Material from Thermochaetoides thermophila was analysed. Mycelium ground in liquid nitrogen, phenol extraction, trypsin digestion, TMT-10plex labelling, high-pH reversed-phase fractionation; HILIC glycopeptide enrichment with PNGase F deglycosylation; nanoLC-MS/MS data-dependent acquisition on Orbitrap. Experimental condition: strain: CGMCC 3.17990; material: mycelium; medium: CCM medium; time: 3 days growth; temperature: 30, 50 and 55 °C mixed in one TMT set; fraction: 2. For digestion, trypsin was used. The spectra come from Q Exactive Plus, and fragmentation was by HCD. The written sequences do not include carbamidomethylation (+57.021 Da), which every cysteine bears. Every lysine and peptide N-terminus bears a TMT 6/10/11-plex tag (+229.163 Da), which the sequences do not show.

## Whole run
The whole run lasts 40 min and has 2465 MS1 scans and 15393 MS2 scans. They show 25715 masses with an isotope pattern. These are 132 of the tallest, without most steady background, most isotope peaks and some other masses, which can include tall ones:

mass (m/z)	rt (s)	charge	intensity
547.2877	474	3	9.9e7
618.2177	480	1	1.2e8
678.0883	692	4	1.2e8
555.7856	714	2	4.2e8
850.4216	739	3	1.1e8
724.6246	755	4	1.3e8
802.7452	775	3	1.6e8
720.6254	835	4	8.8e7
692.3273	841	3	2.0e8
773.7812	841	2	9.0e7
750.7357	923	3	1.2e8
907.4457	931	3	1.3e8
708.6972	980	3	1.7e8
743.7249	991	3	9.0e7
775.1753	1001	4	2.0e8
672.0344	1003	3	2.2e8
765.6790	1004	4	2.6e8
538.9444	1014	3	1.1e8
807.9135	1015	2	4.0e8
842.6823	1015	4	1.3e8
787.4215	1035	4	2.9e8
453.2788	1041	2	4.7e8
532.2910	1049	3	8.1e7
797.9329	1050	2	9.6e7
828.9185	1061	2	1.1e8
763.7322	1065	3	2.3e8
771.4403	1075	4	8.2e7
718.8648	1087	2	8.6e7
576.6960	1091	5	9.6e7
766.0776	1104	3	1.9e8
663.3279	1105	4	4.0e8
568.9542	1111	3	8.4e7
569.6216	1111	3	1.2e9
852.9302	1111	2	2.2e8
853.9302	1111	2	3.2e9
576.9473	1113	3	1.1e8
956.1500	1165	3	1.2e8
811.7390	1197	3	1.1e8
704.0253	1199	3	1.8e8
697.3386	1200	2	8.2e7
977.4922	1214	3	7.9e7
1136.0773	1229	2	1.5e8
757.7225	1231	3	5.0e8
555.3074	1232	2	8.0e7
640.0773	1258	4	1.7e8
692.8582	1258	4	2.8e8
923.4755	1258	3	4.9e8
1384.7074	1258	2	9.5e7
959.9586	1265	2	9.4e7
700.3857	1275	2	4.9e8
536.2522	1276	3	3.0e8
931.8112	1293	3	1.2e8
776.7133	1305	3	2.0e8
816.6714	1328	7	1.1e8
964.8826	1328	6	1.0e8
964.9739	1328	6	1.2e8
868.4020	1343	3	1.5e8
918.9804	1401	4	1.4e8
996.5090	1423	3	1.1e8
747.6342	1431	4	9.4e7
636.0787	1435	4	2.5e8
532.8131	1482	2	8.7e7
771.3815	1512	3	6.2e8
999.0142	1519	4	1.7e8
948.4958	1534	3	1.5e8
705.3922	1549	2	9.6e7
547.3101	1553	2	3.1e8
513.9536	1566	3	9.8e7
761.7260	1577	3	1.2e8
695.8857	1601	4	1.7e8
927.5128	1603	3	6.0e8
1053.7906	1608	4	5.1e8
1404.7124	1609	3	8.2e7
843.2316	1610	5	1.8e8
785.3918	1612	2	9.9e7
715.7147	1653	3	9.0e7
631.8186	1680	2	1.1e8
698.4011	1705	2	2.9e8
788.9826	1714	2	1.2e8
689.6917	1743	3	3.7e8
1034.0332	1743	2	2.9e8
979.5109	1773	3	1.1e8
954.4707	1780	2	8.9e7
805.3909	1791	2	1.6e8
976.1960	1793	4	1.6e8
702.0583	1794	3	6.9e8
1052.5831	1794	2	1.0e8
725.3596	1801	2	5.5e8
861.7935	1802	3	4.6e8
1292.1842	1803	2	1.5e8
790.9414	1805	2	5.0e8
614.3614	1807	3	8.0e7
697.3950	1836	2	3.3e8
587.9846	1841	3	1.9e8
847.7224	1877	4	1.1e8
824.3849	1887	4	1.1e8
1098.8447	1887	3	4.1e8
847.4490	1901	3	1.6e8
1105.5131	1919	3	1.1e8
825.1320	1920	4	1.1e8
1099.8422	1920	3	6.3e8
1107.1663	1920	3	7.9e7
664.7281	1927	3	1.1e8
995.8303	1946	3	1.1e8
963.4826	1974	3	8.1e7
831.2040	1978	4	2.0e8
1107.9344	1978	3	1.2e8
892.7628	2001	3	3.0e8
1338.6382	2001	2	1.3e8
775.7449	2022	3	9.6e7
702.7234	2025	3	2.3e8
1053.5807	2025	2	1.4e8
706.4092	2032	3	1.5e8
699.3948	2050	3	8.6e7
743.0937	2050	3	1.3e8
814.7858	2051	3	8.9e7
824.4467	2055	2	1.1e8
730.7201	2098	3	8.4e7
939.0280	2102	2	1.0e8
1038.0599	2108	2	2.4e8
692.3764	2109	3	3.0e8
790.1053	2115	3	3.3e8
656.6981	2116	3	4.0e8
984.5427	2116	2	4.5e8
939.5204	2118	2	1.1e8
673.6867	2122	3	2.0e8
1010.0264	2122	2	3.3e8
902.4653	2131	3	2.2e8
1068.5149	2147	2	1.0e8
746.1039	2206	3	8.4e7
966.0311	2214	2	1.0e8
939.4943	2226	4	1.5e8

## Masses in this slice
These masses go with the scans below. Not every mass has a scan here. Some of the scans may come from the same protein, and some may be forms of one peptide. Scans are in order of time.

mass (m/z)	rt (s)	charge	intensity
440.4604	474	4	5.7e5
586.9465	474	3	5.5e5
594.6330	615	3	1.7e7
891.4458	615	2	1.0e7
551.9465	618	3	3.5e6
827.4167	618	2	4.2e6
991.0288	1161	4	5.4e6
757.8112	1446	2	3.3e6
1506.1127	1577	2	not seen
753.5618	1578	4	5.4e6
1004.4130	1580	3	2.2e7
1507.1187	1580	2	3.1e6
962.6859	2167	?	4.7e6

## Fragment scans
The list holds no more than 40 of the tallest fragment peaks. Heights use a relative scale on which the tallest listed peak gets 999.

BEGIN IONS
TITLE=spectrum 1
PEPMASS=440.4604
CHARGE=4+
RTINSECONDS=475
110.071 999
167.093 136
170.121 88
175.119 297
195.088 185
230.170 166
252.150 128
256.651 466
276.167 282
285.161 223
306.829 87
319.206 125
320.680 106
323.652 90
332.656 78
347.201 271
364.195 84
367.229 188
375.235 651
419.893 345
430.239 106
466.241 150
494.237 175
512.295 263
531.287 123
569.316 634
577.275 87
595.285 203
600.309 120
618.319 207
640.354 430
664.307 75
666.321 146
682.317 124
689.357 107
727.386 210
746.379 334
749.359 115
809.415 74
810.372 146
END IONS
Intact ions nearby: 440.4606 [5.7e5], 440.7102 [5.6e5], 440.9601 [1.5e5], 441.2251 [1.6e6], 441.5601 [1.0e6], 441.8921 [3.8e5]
Peak identities: 175.119 (y_1 +R); 466.241 (y_4 +GYA); 595.285 (y_5 +E); 666.321 (y_6 +A); 367.229 (b_1 +H); 809.415 (b_6); 577.275 (y_5-H2O); 749.359 (y_7-CH4SO); 110.071 (immonium H); 230.170 (cleaved tag)
Matches:
1. HEQGAGHM[Oxidation]AEGYAR (prob. 0.90)
Source protein: Acetolactate synthase (CTHT_0031330, G0S4K5, Chaetomium thermophilum)

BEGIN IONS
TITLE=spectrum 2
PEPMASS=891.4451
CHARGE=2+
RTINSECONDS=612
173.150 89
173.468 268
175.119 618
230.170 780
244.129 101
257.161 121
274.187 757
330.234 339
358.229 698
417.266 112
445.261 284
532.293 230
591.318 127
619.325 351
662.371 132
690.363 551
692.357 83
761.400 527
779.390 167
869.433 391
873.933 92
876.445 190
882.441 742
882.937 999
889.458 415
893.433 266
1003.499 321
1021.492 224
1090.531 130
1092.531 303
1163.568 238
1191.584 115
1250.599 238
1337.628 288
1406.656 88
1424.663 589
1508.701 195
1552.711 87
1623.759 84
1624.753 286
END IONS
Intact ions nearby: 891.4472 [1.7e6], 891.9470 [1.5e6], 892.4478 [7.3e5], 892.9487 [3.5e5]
Peak identities: 175.119 (y_1 +R); 274.187 (y_2 +V); 692.357 (y_6); 779.390 (y_7 +S); 893.433 (y_8 +N); 1021.492 (y_9 +Q); 1092.531 (y_10 +A); 1163.568 (y_11 +A); 1250.599 (y_12 +S); 1337.628 (y_13 +S); 1424.663 (y_14 +S); 358.229 (b_1 +Q); 445.261 (b_2 +S); 532.293 (b_3 +S); 619.325 (b_4 +S); 690.363 (b_5 +A); 761.400 (b_6 +A); 889.458 (b_7 +Q); 1003.499 (b_8 +N); 1090.531 (b_9 +S); 1191.584 (b_10 +T); 1508.701 (b_13 +STE); 257.161 (y_2-NH3); 1406.656 (y_14-H2O); 330.234 (a_1); 417.266 (a_2); 662.371 (a_5); 882.441 (precursor-H2O(2+)); 882.937 (precursor-NH3(2+)); 230.170 (cleaved tag)
Matches:
1. QSSSAAQNSTSTEVR (prob. 0.99)
Source protein: Acetolactate synthase (CTHT_0031330, G0S4K5, Chaetomium thermophilum)

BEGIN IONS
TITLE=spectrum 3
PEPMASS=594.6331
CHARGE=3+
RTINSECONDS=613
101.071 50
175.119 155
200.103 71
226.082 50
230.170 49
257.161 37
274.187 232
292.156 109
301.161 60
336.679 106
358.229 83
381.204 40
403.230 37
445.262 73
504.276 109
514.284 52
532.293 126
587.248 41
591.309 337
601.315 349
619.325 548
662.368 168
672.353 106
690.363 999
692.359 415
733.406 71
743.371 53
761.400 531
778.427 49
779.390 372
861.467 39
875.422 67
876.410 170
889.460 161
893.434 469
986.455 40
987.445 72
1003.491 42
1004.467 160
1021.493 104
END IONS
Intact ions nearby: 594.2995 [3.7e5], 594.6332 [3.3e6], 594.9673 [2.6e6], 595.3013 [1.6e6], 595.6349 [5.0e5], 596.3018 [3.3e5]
Same neutral mass as scan 2, in a different charge state and at about the same time. The peaks in common include scan 2's b_6, b_7, y_1, y_2, y_6, y_7, y_8 and y_9.
Peak identities: 175.119 (y_1 +R); 274.187 (y_2 +V); 403.230 (y_3 +E); 504.276 (y_4 +T); 591.309 (y_5 +S); 692.359 (y_6 +T); 779.390 (y_7 +S); 893.434 (y_8 +N); 1021.493 (y_9 +Q); 358.229 (b_1 +Q); 445.262 (b_2 +S); 532.293 (b_3 +S); 619.325 (b_4 +S); 690.363 (b_5 +A); 761.400 (b_6 +A); 889.460 (b_7 +Q); 257.161 (y_2-NH3); 875.422 (y_8-H2O); 876.410 (y_8-NH3); 1004.467 (y_9-NH3); 514.284 (b_3-H2O); 601.315 (b_4-H2O); 672.353 (b_5-H2O); 662.368 (a_5); 733.406 (a_6); 861.467 (a_7); 200.103 (int AQ); 101.071 (immonium Q); 230.170 (cleaved tag)
Matches:
1. QSSSAAQNSTSTEVR (prob. 0.99)
Source protein: Acetolactate synthase (CTHT_0031330, G0S4K5, Chaetomium thermophilum)

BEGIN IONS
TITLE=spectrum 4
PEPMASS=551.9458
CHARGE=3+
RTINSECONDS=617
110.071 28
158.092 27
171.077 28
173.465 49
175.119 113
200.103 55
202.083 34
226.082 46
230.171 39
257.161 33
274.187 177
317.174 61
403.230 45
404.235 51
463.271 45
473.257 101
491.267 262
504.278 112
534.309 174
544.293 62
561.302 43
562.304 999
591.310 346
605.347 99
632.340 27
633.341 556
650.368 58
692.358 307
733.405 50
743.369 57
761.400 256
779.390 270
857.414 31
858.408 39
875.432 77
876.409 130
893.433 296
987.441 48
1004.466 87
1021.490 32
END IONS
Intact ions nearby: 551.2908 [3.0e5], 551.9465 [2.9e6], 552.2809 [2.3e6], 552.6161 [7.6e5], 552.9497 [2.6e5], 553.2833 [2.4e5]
Against scan 2, this peptide measures about 128.06 Da lighter. Shared peaks include scan 2's y_1, y_2, y_6, y_7, y_8 and y_9. Shifted by that mass: scan 2's b_3 to 404.235 (b_2 here), b_4 to 491.267 (b_3 here), b_5 to 562.304 (b_4 here), b_6 to 633.341 (b_5 here), b_7 to 761.400 (b_6 here).
Peak identities: 175.119 (y_1 +R); 274.187 (y_2 +V); 403.230 (y_3 +E); 504.278 (y_4 +T); 591.310 (y_5 +S); 692.358 (y_6 +T); 779.390 (y_7 +S); 893.433 (y_8 +N); 1021.490 (y_9 +Q); 404.235 (b_2 +SS); 491.267 (b_3 +S); 562.304 (b_4 +A); 633.341 (b_5 +A); 761.400 (b_6 +Q); 158.092 (y_1-NH3); 257.161 (y_2-NH3); 876.409 (y_8-NH3); 1004.466 (y_9-NH3); 473.257 (b_3-H2O); 544.293 (b_4-H2O); 858.408 (b_7-NH3); 463.271 (a_3); 534.309 (a_4); 605.347 (a_5); 733.405 (a_6); 200.103 (int AQ); 202.083 (int NS); 230.171 (cleaved tag)
Matches:
1. SSSAAQNSTSTEVR (prob. 0.99)
Source protein: Acetolactate synthase (CTHT_0031330, G0S4K5, Chaetomium thermophilum)

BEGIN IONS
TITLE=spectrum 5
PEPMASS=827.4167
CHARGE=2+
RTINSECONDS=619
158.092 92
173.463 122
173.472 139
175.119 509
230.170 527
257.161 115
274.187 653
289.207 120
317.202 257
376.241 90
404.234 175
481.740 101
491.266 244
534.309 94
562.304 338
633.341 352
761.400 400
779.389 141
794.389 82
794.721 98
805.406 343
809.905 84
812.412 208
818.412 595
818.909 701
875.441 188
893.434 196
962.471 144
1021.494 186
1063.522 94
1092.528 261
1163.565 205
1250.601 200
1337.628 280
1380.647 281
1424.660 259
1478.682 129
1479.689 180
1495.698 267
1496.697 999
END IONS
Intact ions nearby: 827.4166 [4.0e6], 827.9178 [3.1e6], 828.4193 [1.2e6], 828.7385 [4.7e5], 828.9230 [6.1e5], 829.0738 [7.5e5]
The same neutral mass as scan 4, at another charge and at about the same time. The peaks in common include scan 4's b_4, b_5, b_6, y_1, y_2, y_7, y_8 and y_9.
Peak identities: 175.119 (y_1 +R); 274.187 (y_2 +V); 779.389 (y_7); 893.434 (y_8 +N); 1021.494 (y_9 +Q); 1092.528 (y_10 +A); 1163.565 (y_11 +A); 1250.601 (y_12 +S); 1337.628 (y_13 +S); 317.202 (b_1 +S); 404.234 (b_2 +S); 491.266 (b_3 +S); 562.304 (b_4 +A); 633.341 (b_5 +A); 761.400 (b_6 +Q); 875.441 (b_7 +N); 962.471 (b_8 +S); 1063.522 (b_9 +T); 1380.647 (b_12 +STE); 158.092 (y_1-NH3); 257.161 (y_2-NH3); 289.207 (a_1); 376.241 (a_2); 534.309 (a_4); 818.412 (precursor-H2O(2+)); 818.909 (precursor-NH3(2+)); 230.170 (cleaved tag)
Matches:
1. SSSAAQNSTSTEVR (prob. 0.99)
Source protein: Acetolactate synthase (CTHT_0031330, G0S4K5, Chaetomium thermophilum)

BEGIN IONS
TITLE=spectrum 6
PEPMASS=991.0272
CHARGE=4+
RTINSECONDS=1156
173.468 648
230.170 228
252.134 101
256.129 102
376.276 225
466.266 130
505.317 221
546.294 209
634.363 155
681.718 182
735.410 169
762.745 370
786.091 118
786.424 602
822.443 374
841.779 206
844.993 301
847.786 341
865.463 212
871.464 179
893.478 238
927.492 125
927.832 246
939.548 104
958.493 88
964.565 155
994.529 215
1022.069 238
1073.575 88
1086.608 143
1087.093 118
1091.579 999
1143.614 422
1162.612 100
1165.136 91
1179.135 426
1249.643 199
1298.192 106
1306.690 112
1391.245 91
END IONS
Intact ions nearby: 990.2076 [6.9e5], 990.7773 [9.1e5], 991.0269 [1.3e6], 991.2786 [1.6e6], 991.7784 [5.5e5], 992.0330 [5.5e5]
Peak identities: 376.276 (y_1 +K); 505.317 (y_2 +E); 634.363 (y_3 +E); 735.410 (y_4 +T); 822.443 (y_5 +S); 893.478 (y_6 +A); 994.529 (y_7 +T); 1091.579 (y_8 +P); 546.294 (y_8(2+)); 1162.612 (y_9 +A); 1249.643 (y_10 +S); 466.266 (b_4(2+)); 844.993 (b_9(2+)); 964.565 (b_12(2+) +PAA); 1022.069 (b_13(2+) +N[Deamidated]); 681.718 (b_13(3+)); 1143.614 (b_15(2+) +EN); 762.745 (b_15(3+)); 1179.135 (b_16(2+) +A); 786.424 (b_16(3+)); 847.786 (b_18(3+) +PS); 1306.690 (b_19(2+) +A); 871.464 (b_19(3+)); 1073.575 (y_8-H2O); 1298.192 (b_19-NH3(2+)); 1391.245 (b_21-NH3(2+)); 256.129 (int APS); 230.170 (cleaved tag)
Matches:
1. DNKDTVAEKPAAN[Deamidated]ENAPSAVSAPTASTEEK picked at isotope +1 (prob. 0.85)
Source protein: SAP domain-containing protein (CTHT_0068190, G0SH02, Chaetomium thermophilum)

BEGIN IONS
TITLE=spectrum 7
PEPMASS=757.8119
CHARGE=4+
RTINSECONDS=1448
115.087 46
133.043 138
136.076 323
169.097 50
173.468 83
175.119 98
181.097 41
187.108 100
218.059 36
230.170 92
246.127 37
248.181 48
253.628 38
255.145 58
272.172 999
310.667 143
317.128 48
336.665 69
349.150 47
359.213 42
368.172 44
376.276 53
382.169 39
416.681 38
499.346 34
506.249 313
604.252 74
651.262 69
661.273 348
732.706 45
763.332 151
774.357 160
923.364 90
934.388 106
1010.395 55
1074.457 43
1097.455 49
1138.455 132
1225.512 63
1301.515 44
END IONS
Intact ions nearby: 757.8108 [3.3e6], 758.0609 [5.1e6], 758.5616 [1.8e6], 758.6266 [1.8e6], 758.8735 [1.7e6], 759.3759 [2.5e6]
Peak identities: 175.119 (y_1 +R); 272.172 (y_2 +P); 604.252 (y_5 +GCD); 661.273 (y_6 +G); 774.357 (y_7 +L); 934.388 (y_8 +C); 1097.455 (y_9 +Y); 1225.512 (y_11 +GA); 359.213 (b_1 +E); 506.249 (b_2 +M[Oxidation]); 763.332 (b_4 +PC); 923.364 (b_5 +C); 1010.395 (b_6 +S); 1138.455 (b_7 +Q); 1301.515 (b_8 +Y); 255.145 (y_2-NH3); 1074.457 (b_7-CH4SO); 218.059 (int CG); 317.128 (int CGV); 349.150 (int QYG); 133.043 (immonium C(cam)); 136.076 (immonium Y); 230.170 (cleaved tag)
Matches:
1. EM[Oxidation]PCCSQYGQCGVGAYCLGGCDPR picked at isotope +1 (prob. 0.98)
Source protein: Putative cell wall protein (CTHT_0072510, G0SFX7, Chaetomium thermophilum)

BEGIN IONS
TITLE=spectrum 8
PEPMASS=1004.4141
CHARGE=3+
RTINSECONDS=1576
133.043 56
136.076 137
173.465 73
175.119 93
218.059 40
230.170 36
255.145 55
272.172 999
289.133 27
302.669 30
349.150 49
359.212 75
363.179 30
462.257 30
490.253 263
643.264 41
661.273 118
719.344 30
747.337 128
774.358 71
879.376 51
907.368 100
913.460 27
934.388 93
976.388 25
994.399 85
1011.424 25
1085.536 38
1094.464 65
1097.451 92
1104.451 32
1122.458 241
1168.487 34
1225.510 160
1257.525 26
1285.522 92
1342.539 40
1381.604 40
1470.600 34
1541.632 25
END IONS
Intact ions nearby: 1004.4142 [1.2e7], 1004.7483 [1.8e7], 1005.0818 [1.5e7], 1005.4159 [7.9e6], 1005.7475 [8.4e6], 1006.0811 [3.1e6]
Peak identities: 175.119 (y_1 +R); 272.172 (y_2 +P); 661.273 (y_6); 774.358 (y_7 +L); 934.388 (y_8 +C); 1097.451 (y_9 +Y); 1168.487 (y_10 +A); 1225.510 (y_11 +G); 1381.604 (y_13 +GV); 1541.632 (y_14 +C); 359.212 (b_1 +E); 490.253 (b_2 +M); 747.337 (b_4 +PC); 907.368 (b_5 +C); 994.399 (b_6 +S); 1122.458 (b_7 +Q); 1285.522 (b_8 +Y); 1342.539 (b_9 +G); 1470.600 (b_10 +Q); 255.145 (y_2-NH3); 643.264 (y_6-H2O); 976.388 (b_6-H2O); 1104.451 (b_7-H2O); 462.257 (a_2); 719.344 (a_4); 879.376 (a_5); 1094.464 (a_7); 1257.525 (a_8); 218.059 (int CG); 349.150 (int QYG); 133.043 (immonium C(cam)); 136.076 (immonium Y); 230.170 (cleaved tag)
Matches:
1. EMPCCSQYGQCGVGAYCLGGCDPR (prob. 0.99)
Source protein: Putative cell wall protein (CTHT_0072510, G0SFX7, Chaetomium thermophilum)

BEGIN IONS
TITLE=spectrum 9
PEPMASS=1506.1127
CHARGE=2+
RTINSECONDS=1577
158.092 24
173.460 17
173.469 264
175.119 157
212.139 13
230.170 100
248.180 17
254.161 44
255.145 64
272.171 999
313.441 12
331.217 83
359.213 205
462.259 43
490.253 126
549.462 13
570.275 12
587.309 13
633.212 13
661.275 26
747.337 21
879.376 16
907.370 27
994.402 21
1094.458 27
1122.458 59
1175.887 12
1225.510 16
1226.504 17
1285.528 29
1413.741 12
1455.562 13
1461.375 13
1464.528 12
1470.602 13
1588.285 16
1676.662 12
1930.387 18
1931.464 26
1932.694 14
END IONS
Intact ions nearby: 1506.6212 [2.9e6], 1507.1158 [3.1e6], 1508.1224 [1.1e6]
Same neutral mass as scan 8, in a different charge state and at about the same time. The peaks in common include scan 8's b_6, b_7, b_8, b_10, y_1, y_2, y_6 and y_11.
Peak identities: 175.119 (y_1 +R); 272.171 (y_2 +P); 661.275 (y_6); 1225.510 (y_11); 359.213 (b_1 +E); 490.253 (b_2 +M); 587.309 (b_3 +P); 747.337 (b_4 +C); 907.370 (b_5 +C); 994.402 (b_6 +S); 1122.458 (b_7 +Q); 1285.528 (b_8 +Y); 1470.602 (b_10 +GQ); 158.092 (y_1-NH3); 254.161 (y_2-H2O); 255.145 (y_2-NH3); 331.217 (a_1); 462.259 (a_2); 879.376 (a_5); 1094.458 (a_7); 633.212 (int PCCSQ); 230.170 (cleaved tag); 1226.504 (y_11 isotope)
Matches:
1. EMPCCSQYGQCGVGAYCLGGCDPR (prob. 0.99)
Source protein: Putative cell wall protein (CTHT_0072510, G0SFX7, Chaetomium thermophilum)

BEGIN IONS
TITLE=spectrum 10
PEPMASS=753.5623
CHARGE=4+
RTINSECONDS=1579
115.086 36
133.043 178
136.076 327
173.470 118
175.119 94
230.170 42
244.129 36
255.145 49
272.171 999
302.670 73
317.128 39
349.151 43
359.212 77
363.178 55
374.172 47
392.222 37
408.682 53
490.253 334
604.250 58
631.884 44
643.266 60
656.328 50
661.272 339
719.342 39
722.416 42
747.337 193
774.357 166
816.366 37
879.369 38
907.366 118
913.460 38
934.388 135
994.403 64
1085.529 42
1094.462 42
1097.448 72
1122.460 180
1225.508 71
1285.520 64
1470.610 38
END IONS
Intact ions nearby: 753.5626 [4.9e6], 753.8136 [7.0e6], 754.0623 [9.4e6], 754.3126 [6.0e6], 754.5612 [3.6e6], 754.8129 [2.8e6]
The same neutral mass as scan 8, in a different charge state and at about the same time. Recurring here: scan 8's b_10, y_1, y_2, y_6, y_7, y_8, y_9 and y_11.
Peak identities: 175.119 (y_1 +R); 272.171 (y_2 +P); 604.250 (y_5 +GCD); 661.272 (y_6 +G); 774.357 (y_7 +L); 934.388 (y_8 +C); 1097.448 (y_9 +Y); 1225.508 (y_11 +GA); 359.212 (b_1 +E); 490.253 (b_2 +M); 747.337 (b_4 +PC); 907.366 (b_5 +C); 994.403 (b_6 +S); 1122.460 (b_7 +Q); 1285.520 (b_8 +Y); 1470.610 (b_10 +GQ); 255.145 (y_2-NH3); 643.266 (y_6-H2O); 719.342 (a_4); 879.369 (a_5); 1094.462 (a_7); 317.128 (int CGV); 349.151 (int QYG); 133.043 (immonium C(cam)); 136.076 (immonium Y); 230.170 (cleaved tag)
Matches:
1. EMPCCSQYGQCGVGAYCLGGCDPR (prob. 0.99)
Source protein: Putative cell wall protein (CTHT_0072510, G0SFX7, Chaetomium thermophilum)

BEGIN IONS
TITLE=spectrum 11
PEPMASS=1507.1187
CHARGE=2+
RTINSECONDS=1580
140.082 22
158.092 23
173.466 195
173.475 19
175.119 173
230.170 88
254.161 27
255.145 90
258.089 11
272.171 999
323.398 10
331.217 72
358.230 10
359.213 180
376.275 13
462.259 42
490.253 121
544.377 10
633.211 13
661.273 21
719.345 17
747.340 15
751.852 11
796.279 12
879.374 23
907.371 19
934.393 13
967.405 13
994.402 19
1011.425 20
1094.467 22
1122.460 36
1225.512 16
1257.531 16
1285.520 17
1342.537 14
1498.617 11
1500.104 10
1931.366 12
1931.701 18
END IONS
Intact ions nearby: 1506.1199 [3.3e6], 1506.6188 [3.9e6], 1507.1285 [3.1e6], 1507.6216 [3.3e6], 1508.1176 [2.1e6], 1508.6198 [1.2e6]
Peak identities: 175.119 (y_1 +R); 272.171 (y_2 +P); 661.273 (y_6); 934.393 (y_8 +CL); 1225.512 (y_11 +GAY); 359.213 (b_1 +E); 490.253 (b_2 +M); 747.340 (b_4 +PC); 907.371 (b_5 +C); 994.402 (b_6 +S); 1122.460 (b_7 +Q); 1285.520 (b_8 +Y); 1342.537 (b_9 +G); 158.092 (y_1-NH3); 254.161 (y_2-H2O); 255.145 (y_2-NH3); 331.217 (a_1); 462.259 (a_2); 719.345 (a_4); 879.374 (a_5); 1094.467 (a_7); 1257.531 (a_8); 258.089 (int PC); 633.211 (int PCCSQ); 796.279 (int PCCSQY); 230.170 (cleaved tag)
Matches:
1. EMPCCSQYGQCGVGAYCLGGCDPR picked at isotope +2 (prob. 0.98)
Source protein: Putative cell wall protein (CTHT_0072510, G0SFX7, Chaetomium thermophilum)

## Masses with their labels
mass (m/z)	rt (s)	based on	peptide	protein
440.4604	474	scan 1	HEQGAGHM[Oxidation]AEGYAR	Acetolactate synthase (G0S4K5)
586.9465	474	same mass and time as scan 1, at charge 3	HEQGAGHM[Oxidation]AEGYAR	Acetolactate synthase (G0S4K5)
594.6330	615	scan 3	QSSSAAQNSTSTEVR	Acetolactate synthase (G0S4K5)
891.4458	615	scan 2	QSSSAAQNSTSTEVR	Acetolactate synthase (G0S4K5)
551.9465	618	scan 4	SSSAAQNSTSTEVR	Acetolactate synthase (G0S4K5)
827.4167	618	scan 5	SSSAAQNSTSTEVR	Acetolactate synthase (G0S4K5)
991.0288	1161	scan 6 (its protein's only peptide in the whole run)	DNKDTVAEKPAAN[Deamidated]ENAPSAVSAPTASTEEK picked at isotope +1	SAP domain-containing protein (G0SH02) (rests on one peptide)
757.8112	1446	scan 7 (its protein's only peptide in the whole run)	EM[Oxidation]PCCSQYGQCGVGAYCLGGCDPR picked at isotope +1	Putative cell wall protein (G0SFX7) (rests on one peptide)
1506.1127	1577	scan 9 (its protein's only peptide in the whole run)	EMPCCSQYGQCGVGAYCLGGCDPR	Putative cell wall protein (G0SFX7) (rests on one peptide)
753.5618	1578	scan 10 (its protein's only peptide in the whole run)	EMPCCSQYGQCGVGAYCLGGCDPR	Putative cell wall protein (G0SFX7) (rests on one peptide)
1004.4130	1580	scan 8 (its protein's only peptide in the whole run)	EMPCCSQYGQCGVGAYCLGGCDPR	Putative cell wall protein (G0SFX7) (rests on one peptide)
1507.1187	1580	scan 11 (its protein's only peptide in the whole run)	EMPCCSQYGQCGVGAYCLGGCDPR picked at isotope +2	Putative cell wall protein (G0SFX7) (rests on one peptide)
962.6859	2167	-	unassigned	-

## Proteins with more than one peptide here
- Scans 1, 2, 3, 4 and 5: 3 peptides of Acetolactate synthase (CTHT_0031330, G0S4K5, Chaetomium thermophilum). These scans cover residues 45-59 and 141-154 of its 696 residues.